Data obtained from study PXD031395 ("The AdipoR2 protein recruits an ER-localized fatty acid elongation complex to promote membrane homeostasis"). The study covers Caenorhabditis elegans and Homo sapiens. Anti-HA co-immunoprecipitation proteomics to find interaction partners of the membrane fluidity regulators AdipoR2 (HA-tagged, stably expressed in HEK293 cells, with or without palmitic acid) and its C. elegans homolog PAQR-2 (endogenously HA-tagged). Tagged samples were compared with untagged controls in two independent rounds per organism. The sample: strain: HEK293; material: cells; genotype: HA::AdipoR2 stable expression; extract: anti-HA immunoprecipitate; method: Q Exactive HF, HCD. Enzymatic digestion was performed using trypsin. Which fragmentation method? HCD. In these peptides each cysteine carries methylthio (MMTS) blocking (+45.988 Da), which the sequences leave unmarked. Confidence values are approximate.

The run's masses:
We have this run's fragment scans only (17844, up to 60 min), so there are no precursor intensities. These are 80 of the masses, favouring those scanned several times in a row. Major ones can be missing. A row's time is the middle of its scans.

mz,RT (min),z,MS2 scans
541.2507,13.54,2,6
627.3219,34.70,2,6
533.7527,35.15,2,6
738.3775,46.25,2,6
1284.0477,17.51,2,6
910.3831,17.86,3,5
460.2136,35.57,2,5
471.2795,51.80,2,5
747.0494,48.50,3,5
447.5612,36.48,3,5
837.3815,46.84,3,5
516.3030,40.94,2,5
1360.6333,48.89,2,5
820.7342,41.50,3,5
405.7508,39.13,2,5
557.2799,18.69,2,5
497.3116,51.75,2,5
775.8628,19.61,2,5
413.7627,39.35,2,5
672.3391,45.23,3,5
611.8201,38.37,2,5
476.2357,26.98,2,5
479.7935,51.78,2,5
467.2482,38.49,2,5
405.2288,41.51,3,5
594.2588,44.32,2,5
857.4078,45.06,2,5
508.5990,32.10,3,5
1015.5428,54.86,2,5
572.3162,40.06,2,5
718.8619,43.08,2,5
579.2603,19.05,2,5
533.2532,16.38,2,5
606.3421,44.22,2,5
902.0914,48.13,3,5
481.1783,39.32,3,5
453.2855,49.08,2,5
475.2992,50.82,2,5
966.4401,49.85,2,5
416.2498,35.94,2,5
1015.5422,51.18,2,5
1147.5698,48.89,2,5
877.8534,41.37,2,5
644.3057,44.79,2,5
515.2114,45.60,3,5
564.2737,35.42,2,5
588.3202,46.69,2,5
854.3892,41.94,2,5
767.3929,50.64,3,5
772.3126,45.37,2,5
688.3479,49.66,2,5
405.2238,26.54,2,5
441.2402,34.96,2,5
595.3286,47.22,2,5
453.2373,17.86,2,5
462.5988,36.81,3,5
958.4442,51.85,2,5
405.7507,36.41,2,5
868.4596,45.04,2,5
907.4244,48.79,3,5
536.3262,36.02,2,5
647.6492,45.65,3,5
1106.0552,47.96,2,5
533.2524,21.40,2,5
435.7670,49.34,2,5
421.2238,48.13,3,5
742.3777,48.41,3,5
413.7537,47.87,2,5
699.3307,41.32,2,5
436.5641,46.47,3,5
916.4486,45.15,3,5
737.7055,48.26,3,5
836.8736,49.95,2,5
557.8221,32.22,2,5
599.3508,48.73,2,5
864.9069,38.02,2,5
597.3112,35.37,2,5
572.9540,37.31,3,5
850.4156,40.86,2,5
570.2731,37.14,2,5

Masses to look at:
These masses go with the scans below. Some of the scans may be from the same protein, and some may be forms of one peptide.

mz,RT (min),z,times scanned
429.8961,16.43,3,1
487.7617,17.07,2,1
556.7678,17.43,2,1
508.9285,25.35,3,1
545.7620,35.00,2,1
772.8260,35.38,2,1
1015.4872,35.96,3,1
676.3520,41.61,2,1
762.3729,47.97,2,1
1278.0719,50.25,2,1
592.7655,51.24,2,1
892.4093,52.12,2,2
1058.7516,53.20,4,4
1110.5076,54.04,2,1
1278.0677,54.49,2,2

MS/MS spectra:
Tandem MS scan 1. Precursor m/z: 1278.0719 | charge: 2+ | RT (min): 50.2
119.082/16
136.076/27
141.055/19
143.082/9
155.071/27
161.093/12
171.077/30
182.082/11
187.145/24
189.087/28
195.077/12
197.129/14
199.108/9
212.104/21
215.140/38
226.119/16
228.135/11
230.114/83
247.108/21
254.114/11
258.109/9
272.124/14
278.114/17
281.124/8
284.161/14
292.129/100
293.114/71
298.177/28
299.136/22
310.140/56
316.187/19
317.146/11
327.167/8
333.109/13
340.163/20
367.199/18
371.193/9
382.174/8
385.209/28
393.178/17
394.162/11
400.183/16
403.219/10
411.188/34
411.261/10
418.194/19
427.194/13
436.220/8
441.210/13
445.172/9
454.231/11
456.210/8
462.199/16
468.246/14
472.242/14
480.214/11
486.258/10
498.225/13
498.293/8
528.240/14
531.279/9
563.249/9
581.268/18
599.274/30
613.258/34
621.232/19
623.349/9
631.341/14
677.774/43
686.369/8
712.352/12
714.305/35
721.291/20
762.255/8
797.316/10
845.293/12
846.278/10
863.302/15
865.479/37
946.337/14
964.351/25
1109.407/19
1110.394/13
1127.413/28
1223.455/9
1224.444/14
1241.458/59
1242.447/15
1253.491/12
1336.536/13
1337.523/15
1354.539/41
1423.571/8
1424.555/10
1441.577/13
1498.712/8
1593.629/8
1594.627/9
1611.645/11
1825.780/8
Fragment annotation: y1 +Y at 182.08 | y2 +Q at 310.14 | y3 +T at 411.19 | y4 +S at 498.23 | y6 +LT at 712.35 | b2 +TP at 199.11 | b3 +Q at 327.17 | b4 +N at 441.21 | b5 +S at 528.24 | b6 +A at 599.27 | b7 +D at 714.31 | b8 +C at 863.30 | b9 +T at 964.35 | b10 +Y at 1127.41 | b11 +N at 1241.46 | b12 +L at 1354.54 | b13 +S at 1441.58 | y2-H2O at 292.13 | y2-NH3 at 293.11 | y3-H2O at 393.18 | y3-NH3 at 394.16 | y4-H2O at 480.21 | b6-H2O at 581.27 | b8-H2O at 845.29 | b8-NH3 at 846.28 | b9-H2O at 946.34 | b10-H2O at 1109.41 | b10-NH3 at 1110.39 | b11-H2O at 1223.46 | b12-H2O at 1336.54 | b12-NH3 at 1337.52 | b13-H2O at 1423.57 | b13-NH3 at 1424.56 | b15-H2O at 1611.65 | b17-H2O at 1825.78 | internal TLT-H2O at 298.18 | internal STQ-H2O at 299.14 | internal TLT at 316.19 | internal STQ at 317.15 | internal PQN at 340.16 | internal STLT at 403.22 | internal TSTQ at 418.19 | internal PQNS at 427.19 | internal PQNSAD at 613.26 | Y immonium at 136.08
Candidates:
1. TPQNSADCTYNLSSTLTLTSTQY | very strong, 98%

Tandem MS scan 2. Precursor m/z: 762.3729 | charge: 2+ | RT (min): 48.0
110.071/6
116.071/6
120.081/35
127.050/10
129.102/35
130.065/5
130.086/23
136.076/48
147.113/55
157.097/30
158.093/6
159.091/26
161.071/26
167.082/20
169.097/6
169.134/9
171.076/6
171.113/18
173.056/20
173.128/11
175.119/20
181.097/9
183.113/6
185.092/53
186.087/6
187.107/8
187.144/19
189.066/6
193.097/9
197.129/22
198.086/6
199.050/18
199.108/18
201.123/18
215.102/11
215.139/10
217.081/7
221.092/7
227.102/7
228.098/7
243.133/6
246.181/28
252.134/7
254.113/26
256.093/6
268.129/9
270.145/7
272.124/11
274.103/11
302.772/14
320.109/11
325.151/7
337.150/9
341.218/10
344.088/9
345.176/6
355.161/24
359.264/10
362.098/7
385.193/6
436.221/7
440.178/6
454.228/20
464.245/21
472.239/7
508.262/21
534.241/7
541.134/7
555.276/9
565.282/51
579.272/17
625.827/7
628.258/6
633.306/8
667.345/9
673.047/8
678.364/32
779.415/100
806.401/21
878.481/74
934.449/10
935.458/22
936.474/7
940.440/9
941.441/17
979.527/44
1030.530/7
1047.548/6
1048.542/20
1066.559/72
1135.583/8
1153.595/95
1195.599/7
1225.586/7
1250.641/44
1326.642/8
Fragment annotation: y1 +K at 147.11 | y2 +V at 246.18 | y3 +L at 359.26 | y4 +C at 508.26 | y5 +G at 565.28 | y6 +L at 678.36 | y7 +T at 779.42 | y8 +V at 878.48 | y9 +T at 979.53 | y10 +S at 1066.56 | y11 +S at 1153.60 | y12 +P at 1250.64 | y12^2 at 625.83 | b2 +GD at 173.06 | b3 +T at 274.10 | y1-H2O at 129.10 | y1-NH3 at 130.09 | y10-H2O at 1048.54 | y11-H2O at 1135.58 | y13-H2O^2 at 667.35 | b3-H2O at 256.09 | b5-H2O at 440.18 | b7-H2O at 628.26 | internal PS-CO at 157.10 | internal PS-H2O at 167.08 | internal LG at 171.11 | internal TV-CO at 173.13 | internal TP-H2O at 181.10 | internal TV-H2O at 183.11 | internal PS at 185.09 | internal TL-CO at 187.14 | internal TL-H2O at 197.13 | internal TP at 199.11 | internal TV at 201.12 | internal TL at 215.14 | internal DT at 217.08 | internal PSS-H2O at 254.11 | internal PSS at 272.12 | internal LGC at 320.11 | internal PSSTV at 472.24
Candidates:
1. GDTPSSTVTLGCLVK | very strong, 99%

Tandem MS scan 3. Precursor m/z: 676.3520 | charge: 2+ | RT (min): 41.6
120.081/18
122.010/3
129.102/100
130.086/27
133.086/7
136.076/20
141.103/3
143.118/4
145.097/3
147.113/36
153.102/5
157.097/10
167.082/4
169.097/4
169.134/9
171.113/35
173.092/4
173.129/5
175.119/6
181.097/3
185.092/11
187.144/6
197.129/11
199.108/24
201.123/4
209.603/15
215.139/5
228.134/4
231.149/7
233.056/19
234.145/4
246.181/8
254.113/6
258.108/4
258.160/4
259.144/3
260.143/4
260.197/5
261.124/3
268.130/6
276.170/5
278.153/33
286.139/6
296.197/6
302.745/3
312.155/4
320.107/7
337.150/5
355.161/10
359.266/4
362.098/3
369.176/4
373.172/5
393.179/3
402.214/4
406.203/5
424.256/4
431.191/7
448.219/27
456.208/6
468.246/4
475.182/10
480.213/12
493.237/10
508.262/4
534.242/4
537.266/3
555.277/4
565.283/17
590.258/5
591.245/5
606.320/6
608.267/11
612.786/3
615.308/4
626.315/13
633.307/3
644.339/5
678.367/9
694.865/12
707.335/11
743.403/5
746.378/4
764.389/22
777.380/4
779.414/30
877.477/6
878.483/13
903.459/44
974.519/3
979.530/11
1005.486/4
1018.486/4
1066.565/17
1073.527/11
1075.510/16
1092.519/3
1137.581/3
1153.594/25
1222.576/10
Against scan 2, the neutral mass is about 172.04 Da lighter. Shared peaks include that scan's y4, y5, y6, y7, y8, y9, y10 and y11.
Fragment annotation: y1 +K at 147.11 | y2 +V at 246.18 | y3 +L at 359.27 | y4 +C at 508.26 | y5 +G at 565.28 | y6 +L at 678.37 | y7 +T at 779.41 | y8 +V at 878.48 | y9 +T at 979.53 | y10 +S at 1066.57 | y11 +S at 1153.59 | b2 +TP at 199.11 | b3 +S at 286.14 | b4 +S at 373.17 | y1-H2O at 129.10 | y1-NH3 at 130.09 | b2-H2O at 181.10 | b3-H2O at 268.13 | b4-H2O at 355.16 | b5-H2O at 456.21 | b6-H2O at 555.28 | a2 at 171.11 | internal LGC at 320.11
Candidates:
1. TPSSTVTLGCLVK | very strong, 99%

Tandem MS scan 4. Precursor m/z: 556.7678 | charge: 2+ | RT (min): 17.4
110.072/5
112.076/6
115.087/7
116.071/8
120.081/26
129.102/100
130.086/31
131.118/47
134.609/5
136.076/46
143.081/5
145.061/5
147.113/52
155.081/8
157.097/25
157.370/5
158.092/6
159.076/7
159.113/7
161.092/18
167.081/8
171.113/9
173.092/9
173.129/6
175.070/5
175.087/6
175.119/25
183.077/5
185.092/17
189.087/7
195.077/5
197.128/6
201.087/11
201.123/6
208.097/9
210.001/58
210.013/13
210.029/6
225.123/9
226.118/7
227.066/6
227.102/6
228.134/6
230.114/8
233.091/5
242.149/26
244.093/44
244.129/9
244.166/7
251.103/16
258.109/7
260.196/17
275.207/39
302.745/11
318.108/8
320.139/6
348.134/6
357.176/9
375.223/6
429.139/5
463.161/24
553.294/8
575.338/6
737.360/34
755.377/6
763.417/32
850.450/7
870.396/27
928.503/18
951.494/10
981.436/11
Fragment annotation: no assignments
Candidates: not identified

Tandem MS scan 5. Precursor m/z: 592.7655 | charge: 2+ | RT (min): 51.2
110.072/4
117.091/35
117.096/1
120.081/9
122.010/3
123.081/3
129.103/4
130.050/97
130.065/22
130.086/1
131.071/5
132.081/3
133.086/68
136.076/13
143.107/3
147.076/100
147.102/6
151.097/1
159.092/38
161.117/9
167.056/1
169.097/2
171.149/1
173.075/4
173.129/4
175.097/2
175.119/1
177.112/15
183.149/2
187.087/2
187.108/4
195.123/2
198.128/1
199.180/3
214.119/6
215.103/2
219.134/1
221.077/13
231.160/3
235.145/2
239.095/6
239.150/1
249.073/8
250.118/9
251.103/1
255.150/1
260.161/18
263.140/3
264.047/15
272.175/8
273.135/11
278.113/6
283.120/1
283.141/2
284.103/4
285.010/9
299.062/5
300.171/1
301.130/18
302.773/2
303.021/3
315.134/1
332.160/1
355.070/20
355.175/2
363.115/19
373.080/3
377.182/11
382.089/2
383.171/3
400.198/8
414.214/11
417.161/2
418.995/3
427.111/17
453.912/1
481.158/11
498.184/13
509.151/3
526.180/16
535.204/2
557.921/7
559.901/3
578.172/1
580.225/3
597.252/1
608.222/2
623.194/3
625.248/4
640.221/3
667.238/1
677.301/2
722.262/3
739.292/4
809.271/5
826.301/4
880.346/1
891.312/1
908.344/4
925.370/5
Fragment annotation: y1 +Q at 147.08 | y2 +I at 260.16 | b2 +VC at 249.07 | b3 +N at 363.12 | b4 +Y at 526.18 | b5 +V at 625.25 | b6 +N at 739.29 | b7 +W at 925.37 | y1-NH3 at 130.05 | b4-NH3 at 509.15 | b5-NH3 at 608.22 | b6-NH3 at 722.26 | b7-NH3 at 908.34 | a2 at 221.08 | a4 at 498.18 | a5 at 597.25 | internal VN at 214.12 | internal YV-CO at 235.15 | internal NY-CO at 250.12 | internal YV at 263.14 | internal CN at 264.05 | internal WI-CO at 272.18 | internal NW-CO at 273.14 | internal NY at 278.11 | internal WI at 300.17 | internal NW at 301.13 | internal NYV at 377.18 | internal VNW at 400.20 | internal NWI at 414.21 | internal CNY at 427.11 | Y immonium at 136.08 | W immonium at 159.09
Candidates:
1. VCNYVNWIQ | very strong, 99%

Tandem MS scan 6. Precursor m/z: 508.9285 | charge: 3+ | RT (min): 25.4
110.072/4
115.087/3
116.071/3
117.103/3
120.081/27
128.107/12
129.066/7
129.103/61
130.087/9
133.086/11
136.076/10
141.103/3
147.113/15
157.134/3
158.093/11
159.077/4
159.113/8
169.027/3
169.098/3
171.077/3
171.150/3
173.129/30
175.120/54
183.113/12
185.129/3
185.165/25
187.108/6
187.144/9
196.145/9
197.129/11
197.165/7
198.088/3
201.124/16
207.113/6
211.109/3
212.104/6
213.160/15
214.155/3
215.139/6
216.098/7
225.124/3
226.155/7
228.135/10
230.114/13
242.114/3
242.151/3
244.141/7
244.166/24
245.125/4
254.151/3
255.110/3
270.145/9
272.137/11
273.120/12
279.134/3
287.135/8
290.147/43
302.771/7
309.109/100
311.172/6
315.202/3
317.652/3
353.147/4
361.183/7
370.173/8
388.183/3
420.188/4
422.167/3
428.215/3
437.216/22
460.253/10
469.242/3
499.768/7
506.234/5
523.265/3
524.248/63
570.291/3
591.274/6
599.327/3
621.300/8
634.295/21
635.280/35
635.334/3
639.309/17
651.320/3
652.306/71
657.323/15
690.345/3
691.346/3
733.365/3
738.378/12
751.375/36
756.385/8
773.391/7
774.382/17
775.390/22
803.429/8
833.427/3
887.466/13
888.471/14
Fragment annotation: y1 +R at 175.12 | y2 +N(+0.98) at 290.15 | y3 +F at 437.22 | y4 +S at 524.25 | y5 +Q at 652.31 | y6 +V at 751.38 | y8^2 +SV at 469.24 | y10^2 +TT at 570.29 | b2 +VT at 201.12 | y1-NH3 at 158.09 | y2-H2O at 272.14 | y2-NH3 at 273.12 | y3-NH3 at 420.19 | y4-H2O at 506.23 | y5-H2O at 634.30 | y5-NH3 at 635.28 | y5-H2O^2 at 317.65 | y6-H2O at 733.37 | b2-H2O at 183.11 | b3-H2O at 311.17 | b7-H2O at 657.32 | b8-H2O at 756.39 | a2 at 173.13 | internal GT at 159.08 | internal SV-CO at 159.11 | internal SV-H2O at 169.10 | internal SV at 187.11 | internal QS-H2O at 198.09 | internal TQ-H2O at 212.10 | internal QS at 216.10 | internal VQ at 228.14 | internal TQ at 230.11 | internal TQG at 287.14 | internal TQGT at 388.18 | F immonium at 120.08
Candidates:
1. VTQGTTSVVQSFN(+0.98)R | very strong, 99%

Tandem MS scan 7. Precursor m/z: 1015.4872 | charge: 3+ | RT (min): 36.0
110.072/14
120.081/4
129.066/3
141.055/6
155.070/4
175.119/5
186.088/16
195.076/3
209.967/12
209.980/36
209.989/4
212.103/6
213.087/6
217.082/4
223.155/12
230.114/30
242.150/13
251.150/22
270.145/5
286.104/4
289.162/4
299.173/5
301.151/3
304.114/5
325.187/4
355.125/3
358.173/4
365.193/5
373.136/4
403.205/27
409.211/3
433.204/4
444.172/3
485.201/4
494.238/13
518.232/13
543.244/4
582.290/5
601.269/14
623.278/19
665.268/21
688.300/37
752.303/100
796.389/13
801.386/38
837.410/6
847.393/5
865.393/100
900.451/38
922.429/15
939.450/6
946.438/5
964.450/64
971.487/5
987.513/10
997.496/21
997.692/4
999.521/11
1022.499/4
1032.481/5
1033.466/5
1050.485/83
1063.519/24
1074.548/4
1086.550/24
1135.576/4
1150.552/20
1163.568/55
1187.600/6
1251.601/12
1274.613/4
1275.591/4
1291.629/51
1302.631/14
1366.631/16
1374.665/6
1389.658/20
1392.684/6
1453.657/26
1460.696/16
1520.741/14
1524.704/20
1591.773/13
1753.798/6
Fragment annotation: y1 +R at 175.12 | y2 +N at 289.16 | y3 +N at 403.21 | y4 +D at 518.23 | y5 +M(+15.99) at 665.27 | y6 +S at 752.30 | y8 +VL at 964.45 | y9 +V at 1063.52 | y10 +S at 1150.55 | y11 +T at 1251.60 | y12 +D at 1366.63 | y13 +S at 1453.66 | y14 +A at 1524.70 | y16 +TQ at 1753.80 | b2 +HL at 251.15 | b3 +N at 365.19 | b4 +E at 494.24 | b5 +E at 623.28 | b7^2 +EL at 433.20 | b8 +G at 922.43 | b9 +Q at 1050.49 | b10 +L at 1163.57 | b10^2 at 582.29 | b11 +Q at 1291.63 | b12 +T at 1392.68 | b13 +Q at 1520.74 | b14 +A at 1591.77 | b14^2 at 796.39 | y5-CH4SO at 601.27 | y6-CH4SO at 688.30 | y7-CH4SO at 801.39 | y8-CH4SO at 900.45 | y8-H2O at 946.44 | y9-CH4SO at 999.52 | y10-CH4SO at 1086.55 | y11-CH4SO at 1187.60 | y12-CH4SO at 1302.63 | y13-CH4SO at 1389.66 | y14-CH4SO at 1460.70 | b7-H2O at 847.39 | b9-H2O at 1032.48 | b9-NH3 at 1033.47 | b11-NH3 at 1274.61 | b12-H2O at 1374.67 | a2 at 223.16 | a10 at 1135.58 | internal GQ at 186.09 | internal QT-H2O at 212.10 | internal DT at 217.08 | internal QT at 230.11 | internal QL at 242.15 | internal SDT-H2O at 286.10 | internal LGQ at 299.17 | internal TQA at 301.15 | internal SDT at 304.11 | internal NEE-H2O at 355.13 | internal QTQ at 358.17 | internal NEE at 373.14 | H immonium at 110.07
Candidates:
1. HLNEEELGQLQTQASDTSVVLSM(+15.99)DNNR | strong, 90%

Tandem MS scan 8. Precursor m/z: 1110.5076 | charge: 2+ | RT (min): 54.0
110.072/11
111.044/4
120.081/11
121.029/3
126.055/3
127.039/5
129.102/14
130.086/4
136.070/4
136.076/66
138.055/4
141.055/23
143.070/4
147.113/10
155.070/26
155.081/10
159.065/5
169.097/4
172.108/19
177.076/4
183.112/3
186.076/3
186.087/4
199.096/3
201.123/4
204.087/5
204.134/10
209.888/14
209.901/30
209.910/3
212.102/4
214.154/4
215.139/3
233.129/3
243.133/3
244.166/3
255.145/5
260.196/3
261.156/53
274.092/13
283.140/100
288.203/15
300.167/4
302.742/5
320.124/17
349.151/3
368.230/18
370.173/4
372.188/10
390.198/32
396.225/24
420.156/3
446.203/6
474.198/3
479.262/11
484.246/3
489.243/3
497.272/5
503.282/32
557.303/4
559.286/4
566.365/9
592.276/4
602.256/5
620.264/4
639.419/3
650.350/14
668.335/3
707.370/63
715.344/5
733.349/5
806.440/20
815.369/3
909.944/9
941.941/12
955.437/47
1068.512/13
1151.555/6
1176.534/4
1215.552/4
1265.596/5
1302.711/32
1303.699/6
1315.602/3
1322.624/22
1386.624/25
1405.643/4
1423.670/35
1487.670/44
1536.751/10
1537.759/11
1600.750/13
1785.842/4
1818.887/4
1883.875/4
Fragment annotation: y1 +K at 147.11 | y2 +G at 204.13 | y3 +G at 261.16 | y4 +E at 390.20 | y5 +L at 503.28 | y6 +F at 650.35 | y7 +G at 707.37 | y8 +V at 806.44 | y9 +C at 955.44 | y10 +I at 1068.51 | y11 +M(+15.99) at 1215.55 | y13 +GN at 1386.62 | y14 +T at 1487.67 | y15 +I at 1600.75 | y17 +GQ at 1785.84 | y18^2 +P at 941.94 | b6 at 620.26 | b7 +I at 733.35 | y1-H2O at 129.10 | y1-NH3 at 130.09 | y4-H2O at 372.19 | y11-CH4SO at 1151.56 | y12-CH4SO at 1265.60 | y13-CH4SO at 1322.62 | y14-CH4SO at 1423.67 | y15-CH4SO at 1536.75 | y18-CH4SO at 1818.89 | y18-CH4SO^2 at 909.94 | b3-H2O at 320.12 | b5-H2O at 474.20 | b6-H2O at 602.26 | b7-H2O at 715.34 | a6 at 592.28 | internal PG at 155.08 | internal GQ at 186.09 | internal IT at 215.14 | internal LE at 243.13 | internal PGQ at 283.14 | internal PGQI at 396.23 | internal TGNM(+15.99) at 420.16 | internal YPGQ at 446.20 | internal PGQIT at 497.27 | F immonium at 120.08 | Y immonium at 136.08 | y15-CH4SO 13C at 1537.76
Candidates:
1. SSYPGQITGNM(+15.99)ICVGFLEGGK | very strong, 99%

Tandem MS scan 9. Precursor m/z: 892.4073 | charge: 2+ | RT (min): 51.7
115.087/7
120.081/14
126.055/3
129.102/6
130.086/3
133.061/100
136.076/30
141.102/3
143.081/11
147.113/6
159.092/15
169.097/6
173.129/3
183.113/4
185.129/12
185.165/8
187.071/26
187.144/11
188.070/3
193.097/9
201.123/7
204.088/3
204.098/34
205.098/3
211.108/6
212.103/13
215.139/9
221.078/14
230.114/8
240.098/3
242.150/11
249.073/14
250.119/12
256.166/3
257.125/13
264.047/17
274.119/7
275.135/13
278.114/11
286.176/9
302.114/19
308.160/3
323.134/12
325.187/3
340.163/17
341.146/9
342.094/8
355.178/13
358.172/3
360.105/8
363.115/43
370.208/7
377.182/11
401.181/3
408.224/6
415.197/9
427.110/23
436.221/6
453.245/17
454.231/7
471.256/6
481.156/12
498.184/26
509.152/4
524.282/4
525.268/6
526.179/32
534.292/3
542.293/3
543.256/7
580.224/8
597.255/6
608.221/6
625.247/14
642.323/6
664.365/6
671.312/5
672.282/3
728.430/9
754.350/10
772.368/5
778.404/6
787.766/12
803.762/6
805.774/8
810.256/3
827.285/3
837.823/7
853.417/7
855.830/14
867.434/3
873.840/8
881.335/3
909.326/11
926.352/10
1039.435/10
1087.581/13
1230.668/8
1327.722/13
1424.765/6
Against scan 5, the neutral mass is about 599.28 Da heavier. The peaks in common include that scan's b2, b3, b4 and b5.
Fragment annotation: y1 +N at 133.06 | y2 +A at 204.10 | y3 +A at 275.14 | b2 +VC at 249.07 | b3 +N at 363.12 | b4 +Y at 526.18 | b5 +V at 625.25 | b7 +N(+0.98)W at 926.35 | b8 +I at 1039.44 | y2-NH3 at 187.07 | y3-H2O at 257.13 | y4-H2O at 370.21 | y5-H2O at 471.26 | b4-NH3 at 509.15 | b5-NH3 at 608.22 | b7-NH3 at 909.33 | a2 at 221.08 | a4 at 498.18 | a5 at 597.26 | internal IAA at 256.17 | internal TIA at 286.18 | internal QQT-H2O at 340.16 | internal QQT at 358.17 | internal NYV at 377.18 | internal VN(+0.98)W at 401.18 | internal N(+0.98)WI at 415.20 | internal CNY at 427.11 | internal N(+0.98)WIQ at 543.26 | Y immonium at 136.08 | W immonium at 159.09
Candidates:
1. VCNYVN(+0.98)WIQQTIAAN | strong, 95%

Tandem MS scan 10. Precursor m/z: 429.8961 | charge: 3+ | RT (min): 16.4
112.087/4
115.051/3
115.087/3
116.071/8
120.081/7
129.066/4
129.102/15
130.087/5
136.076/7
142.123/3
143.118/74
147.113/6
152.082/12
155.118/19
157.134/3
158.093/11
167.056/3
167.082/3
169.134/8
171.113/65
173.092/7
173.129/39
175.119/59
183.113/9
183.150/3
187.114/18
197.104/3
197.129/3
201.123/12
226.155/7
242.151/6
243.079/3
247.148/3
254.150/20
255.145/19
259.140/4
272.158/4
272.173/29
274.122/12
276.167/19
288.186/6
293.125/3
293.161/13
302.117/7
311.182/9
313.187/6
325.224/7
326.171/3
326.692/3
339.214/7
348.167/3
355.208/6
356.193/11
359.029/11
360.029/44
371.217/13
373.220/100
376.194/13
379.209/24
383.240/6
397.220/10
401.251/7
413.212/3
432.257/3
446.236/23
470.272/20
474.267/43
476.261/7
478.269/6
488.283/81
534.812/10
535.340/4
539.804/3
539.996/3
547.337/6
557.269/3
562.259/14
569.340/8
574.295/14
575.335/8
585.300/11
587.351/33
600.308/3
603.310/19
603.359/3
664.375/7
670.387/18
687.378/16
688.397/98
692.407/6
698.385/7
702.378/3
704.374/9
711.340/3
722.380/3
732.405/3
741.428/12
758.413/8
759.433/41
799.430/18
Fragment annotation: y1 +R at 175.12 | y2 +T at 276.17 | y3 +P at 373.22 | y3^2 at 187.11 | y4 +T at 474.27 | y5 +E at 603.31 | b3 +SPK at 313.19 | y1-NH3 at 158.09 | y2-NH3 at 259.14 | y3-H2O at 355.21 | y3-NH3 at 356.19 | y5-H2O at 585.30 | b2-H2O at 167.08 | R-NH3 immonium at 112.09
Candidates:
1. SPKSREETPTR | strong, 90%

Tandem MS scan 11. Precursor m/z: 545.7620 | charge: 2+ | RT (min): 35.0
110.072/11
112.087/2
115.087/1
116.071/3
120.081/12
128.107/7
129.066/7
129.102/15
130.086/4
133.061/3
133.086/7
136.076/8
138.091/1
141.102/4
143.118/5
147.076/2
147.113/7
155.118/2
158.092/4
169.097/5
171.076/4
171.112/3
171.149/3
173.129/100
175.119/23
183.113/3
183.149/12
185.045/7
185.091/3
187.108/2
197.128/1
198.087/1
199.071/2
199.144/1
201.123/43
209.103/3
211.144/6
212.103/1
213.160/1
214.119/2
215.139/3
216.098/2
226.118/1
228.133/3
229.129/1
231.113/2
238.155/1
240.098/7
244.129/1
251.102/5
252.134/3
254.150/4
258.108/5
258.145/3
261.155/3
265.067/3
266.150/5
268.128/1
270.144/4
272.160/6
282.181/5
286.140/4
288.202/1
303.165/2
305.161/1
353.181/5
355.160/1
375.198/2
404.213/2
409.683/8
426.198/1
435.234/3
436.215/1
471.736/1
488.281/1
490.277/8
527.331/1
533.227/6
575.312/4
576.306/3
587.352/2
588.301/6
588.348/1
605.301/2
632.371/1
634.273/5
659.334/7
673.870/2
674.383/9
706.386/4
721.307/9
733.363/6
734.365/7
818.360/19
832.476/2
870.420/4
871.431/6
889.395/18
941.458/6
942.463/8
Fragment annotation: y1 +R at 175.12 | y6 at 634.27 | y7 +S at 721.31 | y8 +P at 818.36 | y8^2 at 409.68 | y9 +A at 889.40 | b2 +VT at 201.12 | b3 +A at 272.16 | y1-NH3 at 158.09 | y2-NH3 at 229.13 | b2-H2O at 183.11 | b3-H2O at 254.15 | a2 at 173.13 | internal AP-CO at 141.10 | internal AP at 169.10 | internal PS at 185.09 | internal TAP-H2O at 252.13 | internal TAP at 270.14 | R-NH3 immonium at 112.09
Candidates:
1. VTAPSDGDTAR picked at isotope +1 | very strong, 99%

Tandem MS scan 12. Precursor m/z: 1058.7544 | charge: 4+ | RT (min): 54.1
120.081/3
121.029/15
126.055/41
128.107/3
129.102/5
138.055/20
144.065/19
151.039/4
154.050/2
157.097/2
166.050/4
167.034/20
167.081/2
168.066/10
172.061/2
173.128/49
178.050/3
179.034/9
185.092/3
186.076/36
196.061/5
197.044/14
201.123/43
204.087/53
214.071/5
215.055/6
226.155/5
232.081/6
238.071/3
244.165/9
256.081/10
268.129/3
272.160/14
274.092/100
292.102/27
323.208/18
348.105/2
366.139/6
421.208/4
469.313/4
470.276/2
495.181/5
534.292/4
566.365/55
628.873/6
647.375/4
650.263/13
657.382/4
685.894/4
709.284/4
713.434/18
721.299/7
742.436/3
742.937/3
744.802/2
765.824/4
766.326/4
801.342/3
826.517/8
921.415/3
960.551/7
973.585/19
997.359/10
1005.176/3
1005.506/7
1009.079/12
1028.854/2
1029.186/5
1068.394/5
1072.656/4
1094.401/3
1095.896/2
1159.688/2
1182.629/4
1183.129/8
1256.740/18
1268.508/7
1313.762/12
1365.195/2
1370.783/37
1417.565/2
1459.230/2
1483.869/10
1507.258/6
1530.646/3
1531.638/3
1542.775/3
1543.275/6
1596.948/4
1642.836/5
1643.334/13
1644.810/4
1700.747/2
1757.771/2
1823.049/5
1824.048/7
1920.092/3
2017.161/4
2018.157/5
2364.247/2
Fragment annotation: y2 +PK at 244.17 | y4 +PK at 469.31 | y5 +P at 566.37 | y6 +F at 713.43 | y7 +I at 826.52 | y8 +F at 973.59 | y9 +V at 1072.66 | y10 +S at 1159.69 | y11 +P at 1256.74 | y11^2 at 628.87 | y12 +G at 1313.76 | y12^2 at 657.38 | y13 +G at 1370.78 | y13^2 at 685.89 | y14 +L at 1483.87 | y14^2 at 742.44 | y15 +L at 1596.95 | y17 +PE at 1823.05 | y18 +P at 1920.09 | y18^2 at 960.55 | y19 +P at 2017.16 | y19^2 at 1009.08 | y22 +PTC at 2364.25 | y22^2 at 1182.63 | y28^2 at 1507.26 | y28^3 at 1005.18 | y29^2 +A at 1542.78 | y29^3 at 1028.85 | b2 +TV at 201.12 | b3 +A at 272.16 | b9 at 921.42 | b12 +PTC at 1268.51 | y1-H2O at 129.10 | y2-H2O at 226.16 | a2 at 173.13 | ox HexNAc fragment at 138.06 | ox HexNAc fragment at 144.07 | ox HexNAc-2H2O at 168.07 | ox HexNAc-H2O at 186.08 | ox HexNAc at 204.09 | ox NeuAc-H2O at 274.09 | ox NeuAc at 292.10 | ox HexHexNAc at 366.14 | Y0^2 at 1642.84 | internal PS-CO at 157.10 | internal PS-H2O at 167.08 | internal PS at 185.09 | internal PPK at 323.21 | internal PTC at 348.11 | internal PPPE at 421.21 | internal FPPK at 470.28 | internal PPPEL at 534.29 | internal PPPELL at 647.38 | internal PSTCSK at 650.26 | F immonium at 120.08 | y14^2 13C at 742.94 | y28^3 13C at 1005.51 | y29^3 13C at 1029.19 | y22^2 13C at 1183.13 | y29^2 13C at 1543.28 | Y0^2 13C at 1643.33 | y17 13C at 1824.05 | y19 13C at 2018.16
Candidates:
1. TVAPSTCSKPTCPPPELLGGPSVFIFPPKPK with O-linked sugar of composition HexNAc1Hex1NeuAc2 (+947.323 Da); the site is not settled | strong, 90%

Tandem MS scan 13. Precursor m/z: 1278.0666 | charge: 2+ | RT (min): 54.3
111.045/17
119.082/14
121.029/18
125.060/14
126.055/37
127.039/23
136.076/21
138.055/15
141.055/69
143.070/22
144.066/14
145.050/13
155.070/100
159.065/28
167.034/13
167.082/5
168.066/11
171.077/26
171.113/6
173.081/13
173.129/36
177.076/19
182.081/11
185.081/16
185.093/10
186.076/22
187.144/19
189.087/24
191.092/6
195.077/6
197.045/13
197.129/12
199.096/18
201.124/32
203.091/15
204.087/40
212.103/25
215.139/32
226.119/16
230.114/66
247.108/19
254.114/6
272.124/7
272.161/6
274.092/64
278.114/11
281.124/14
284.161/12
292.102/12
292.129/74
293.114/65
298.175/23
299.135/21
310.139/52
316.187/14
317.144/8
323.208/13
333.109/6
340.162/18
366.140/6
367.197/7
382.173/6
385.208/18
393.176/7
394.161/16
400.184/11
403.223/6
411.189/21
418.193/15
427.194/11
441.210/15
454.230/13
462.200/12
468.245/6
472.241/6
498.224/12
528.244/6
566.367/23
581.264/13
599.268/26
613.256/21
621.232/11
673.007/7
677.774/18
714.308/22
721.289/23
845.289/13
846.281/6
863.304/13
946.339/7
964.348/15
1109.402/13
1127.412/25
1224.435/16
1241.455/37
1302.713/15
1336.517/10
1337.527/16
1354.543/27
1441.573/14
The same precursor as scan 1, but 4 min later. Recurring here: that scan's b10, b11, b12, b13, y1, y2, y3 and y4.
Fragment annotation: y1 +Y at 182.08 | y2 +Q at 310.14 | y3 +T at 411.19 | y4 +S at 498.22 | b4 at 441.21 | b5 +S at 528.24 | b7 +AD at 714.31 | b8 +C at 863.30 | b9 +T at 964.35 | b10 +Y at 1127.41 | b11 +N at 1241.46 | b12 +L at 1354.54 | b13 +S at 1441.57 | y2-H2O at 292.13 | y2-NH3 at 293.11 | y3-H2O at 393.18 | y3-NH3 at 394.16 | b6-H2O at 581.26 | b8-H2O at 845.29 | b8-NH3 at 846.28 | b9-H2O at 946.34 | b10-H2O at 1109.40 | b11-NH3 at 1224.44 | b12-H2O at 1336.52 | b12-NH3 at 1337.53 | a2 at 171.11 | internal TLT-H2O at 298.18 | internal STQ-H2O at 299.14 | internal TLT at 316.19 | internal STQ at 317.14 | internal PQN at 340.16 | internal TSTQ at 418.19 | internal PQNS at 427.19 | internal PQNSAD at 613.26 | Y immonium at 136.08
Candidates:
1. TPQNSADCTYNLSSTLTLTSTQY | very strong, 98%

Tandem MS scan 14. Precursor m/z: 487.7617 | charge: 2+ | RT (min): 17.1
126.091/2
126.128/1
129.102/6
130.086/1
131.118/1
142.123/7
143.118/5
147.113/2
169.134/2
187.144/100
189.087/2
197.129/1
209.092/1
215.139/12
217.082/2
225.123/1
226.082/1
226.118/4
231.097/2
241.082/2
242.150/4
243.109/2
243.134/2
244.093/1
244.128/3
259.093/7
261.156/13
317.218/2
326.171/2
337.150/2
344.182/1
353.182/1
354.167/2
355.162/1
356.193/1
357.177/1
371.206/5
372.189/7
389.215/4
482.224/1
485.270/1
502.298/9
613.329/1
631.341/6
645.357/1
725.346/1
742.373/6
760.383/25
Fragment annotation: y1 +K at 147.11 | y2 +N at 261.16 | y3 +Q at 389.22 | y4 +L at 502.30 | y5 +E at 631.34 | y6 +E at 760.38 | b2 +TI at 215.14 | b3 +E at 344.18 | y1-H2O at 129.10 | y1-NH3 at 130.09 | y2-NH3 at 244.13 | y3-H2O at 371.21 | y3-NH3 at 372.19 | y4-NH3 at 485.27 | y5-H2O at 613.33 | y6-H2O at 742.37 | b2-H2O at 197.13 | b3-H2O at 326.17 | a2 at 187.14 | internal IE-H2O at 225.12 | internal EE-CO at 231.10 | internal EE-H2O at 241.08 | internal LQ at 242.15 | internal QN at 243.11 | internal IE at 243.13 | internal EE at 259.09 | internal LQN at 356.19
Candidates:
1. TIEELQNK | very strong, 99%

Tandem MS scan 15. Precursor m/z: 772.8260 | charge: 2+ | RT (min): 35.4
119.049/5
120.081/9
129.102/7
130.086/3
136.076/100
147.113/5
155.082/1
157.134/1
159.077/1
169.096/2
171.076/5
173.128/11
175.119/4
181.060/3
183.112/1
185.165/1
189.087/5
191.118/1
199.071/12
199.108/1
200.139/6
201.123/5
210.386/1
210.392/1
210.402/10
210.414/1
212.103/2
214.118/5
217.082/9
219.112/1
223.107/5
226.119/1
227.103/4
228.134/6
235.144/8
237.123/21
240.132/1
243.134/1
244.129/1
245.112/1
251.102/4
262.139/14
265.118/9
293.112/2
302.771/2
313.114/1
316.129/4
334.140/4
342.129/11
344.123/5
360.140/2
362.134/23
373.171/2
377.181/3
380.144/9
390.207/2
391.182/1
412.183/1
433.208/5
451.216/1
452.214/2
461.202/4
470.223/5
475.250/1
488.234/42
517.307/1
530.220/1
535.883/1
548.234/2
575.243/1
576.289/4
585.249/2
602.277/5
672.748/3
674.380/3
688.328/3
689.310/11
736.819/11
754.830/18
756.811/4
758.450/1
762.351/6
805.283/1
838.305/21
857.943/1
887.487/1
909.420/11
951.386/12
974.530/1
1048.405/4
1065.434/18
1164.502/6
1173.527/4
Fragment annotation: y1 +K at 147.11 | y2 +D at 262.14 | y3 +E at 391.18 | y4 +P at 488.23 | y5 +N at 602.28 | y6 +S at 689.31 | y7 +C at 838.31 | y8 +L at 951.39 | y9 +N at 1065.43 | y10 +V at 1164.50 | b2 +ES at 217.08 | b3 +Y at 380.14 | y1-H2O at 129.10 | y1-NH3 at 130.09 | y2-H2O at 244.13 | y2-NH3 at 245.11 | y3-H2O at 373.17 | y4-H2O at 470.22 | y5-NH3 at 585.25 | y9-NH3 at 1048.41 | b2-H2O at 199.07 | b3-H2O at 362.13 | b4-H2O at 461.20 | b5-H2O at 575.24 | b6-H2O at 688.33 | a2 at 189.09 | internal PE-CO at 199.11 | internal NL-CO at 200.14 | internal NP at 212.10 | internal VN at 214.12 | internal SY-CO at 223.11 | internal PE at 227.10 | internal NL at 228.13 | internal SY at 251.10 | internal PED at 342.13 | internal YVN at 377.18 | Y immonium at 136.08
Candidates:
1. ESYVNLCSNPEDK picked at isotope +1 | very strong, 99%

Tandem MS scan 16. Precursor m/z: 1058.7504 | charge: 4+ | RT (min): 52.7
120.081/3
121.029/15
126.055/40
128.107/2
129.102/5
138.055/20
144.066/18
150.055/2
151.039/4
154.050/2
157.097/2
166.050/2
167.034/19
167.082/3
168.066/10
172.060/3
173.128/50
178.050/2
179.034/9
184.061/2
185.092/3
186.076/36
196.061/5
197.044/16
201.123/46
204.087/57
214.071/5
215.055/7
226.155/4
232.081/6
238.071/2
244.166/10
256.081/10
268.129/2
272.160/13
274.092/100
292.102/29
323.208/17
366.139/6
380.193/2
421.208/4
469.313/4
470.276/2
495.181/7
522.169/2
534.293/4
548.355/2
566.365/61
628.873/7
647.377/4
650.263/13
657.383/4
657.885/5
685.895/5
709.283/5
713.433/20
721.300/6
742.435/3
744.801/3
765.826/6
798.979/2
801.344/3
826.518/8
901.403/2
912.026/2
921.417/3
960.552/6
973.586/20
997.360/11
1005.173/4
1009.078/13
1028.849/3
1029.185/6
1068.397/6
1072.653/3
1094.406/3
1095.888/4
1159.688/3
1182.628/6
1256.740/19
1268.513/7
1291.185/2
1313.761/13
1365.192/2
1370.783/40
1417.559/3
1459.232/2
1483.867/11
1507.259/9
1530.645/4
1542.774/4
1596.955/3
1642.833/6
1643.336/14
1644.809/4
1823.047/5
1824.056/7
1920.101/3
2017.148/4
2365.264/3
Fragment annotation: y2 +PK at 244.17 | y4 +PK at 469.31 | y5 +P at 566.37 | y6 +F at 713.43 | y7 +I at 826.52 | y8 +F at 973.59 | y9 +V at 1072.65 | y10 +S at 1159.69 | y11 +P at 1256.74 | y11^2 at 628.87 | y12 +G at 1313.76 | y12^2 at 657.38 | y13 +G at 1370.78 | y13^2 at 685.90 | y14 +L at 1483.87 | y14^2 at 742.44 | y15 +L at 1596.96 | y15^2 at 798.98 | y17 +PE at 1823.05 | y17^2 at 912.03 | y18 +P at 1920.10 | y18^2 at 960.55 | y19 +P at 2017.15 | y19^2 at 1009.08 | y22^2 +PTC at 1182.63 | y28^2 at 1507.26 | y28^3 at 1005.17 | y29^2 +A at 1542.77 | y29^3 at 1028.85 | b2 +TV at 201.12 | b3 +A at 272.16 | b9 at 921.42 | b12 +PTC at 1268.51 | b17^2 at 901.40 | y1-H2O at 129.10 | y2-H2O at 226.16 | a2 at 173.13 | ox HexNAc fragment at 138.06 | ox HexNAc fragment at 144.07 | ox HexNAc-2H2O at 168.07 | ox HexNAc-H2O at 186.08 | ox HexNAc at 204.09 | ox NeuAc-H2O at 274.09 | ox NeuAc at 292.10 | ox HexHexNAc at 366.14 | Y0^2 at 1642.83 | internal PS-CO at 157.10 | internal PS-H2O at 167.08 | internal PS at 185.09 | internal PPK at 323.21 | internal PPPE at 421.21 | internal FPPK at 470.28 | internal PSTCS at 522.17 | internal PPPEL at 534.29 | internal PPPELL at 647.38 | internal PSTCSK at 650.26 | F immonium at 120.08 | y12^2 13C at 657.89 | y29^3 13C at 1029.19 | Y0^2 13C at 1643.34 | y17 13C at 1824.06
Candidates:
1. TVAPSTCSKPTCPPPELLGGPSVFIFPPKPK with O-linked sugar of composition HexNAc1Hex1NeuAc2 (+947.323 Da); the site is not settled | strong, 90%

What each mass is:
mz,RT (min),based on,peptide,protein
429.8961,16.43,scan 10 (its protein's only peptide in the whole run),SPKSREETPTR,col-64 (rests on one peptide)
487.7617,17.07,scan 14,TIEELQNK,"KRT17 (or a close relative), a contaminant"
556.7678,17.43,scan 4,unassigned,-
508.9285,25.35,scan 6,VTQGTTSVVQSFN(+0.98)R,-
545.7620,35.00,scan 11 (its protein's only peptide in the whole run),VTAPSDGDTAR picked at isotope +1,BAI1-associated protein 3 (Q400L7) (rests on one peptide)
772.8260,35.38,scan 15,ESYVNLCSNPEDK picked at isotope +1,CUL5
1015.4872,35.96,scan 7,HLNEEELGQLQTQASDTSVVLSM(+15.99)DNNR,"KRT78 (or a close relative), a contaminant"
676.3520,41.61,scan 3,TPSSTVTLGCLVK,-
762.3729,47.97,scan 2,GDTPSSTVTLGCLVK,-
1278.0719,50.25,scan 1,TPQNSADCTYNLSSTLTLTSTQY,-
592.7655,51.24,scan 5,VCNYVNWIQ,"Trypsin (P00761) of Sus scrofa, a contaminant"
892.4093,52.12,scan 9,VCNYVN(+0.98)WIQQTIAAN,"Trypsin (P00761) of Sus scrofa, a contaminant"
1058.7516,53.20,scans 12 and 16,TVAPSTCSKPTCPPPELLGGPSVFIFPPKPK + O-linked sugar of composition HexNAc1Hex1NeuAc2 (+947.323 Da) (site open),-
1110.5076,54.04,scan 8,SSYPGQITGNM(+15.99)ICVGFLEGGK,"Trypsin (P00761) of Sus scrofa, a contaminant"
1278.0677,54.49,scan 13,TPQNSADCTYNLSSTLTLTSTQY,-

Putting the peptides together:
- Scans 5, 8 and 9: 3 peptides of Trypsin (P00761, Sus scrofa), a common contaminant. These scans cover residues 158-178 and 217-231 of its 231 residues.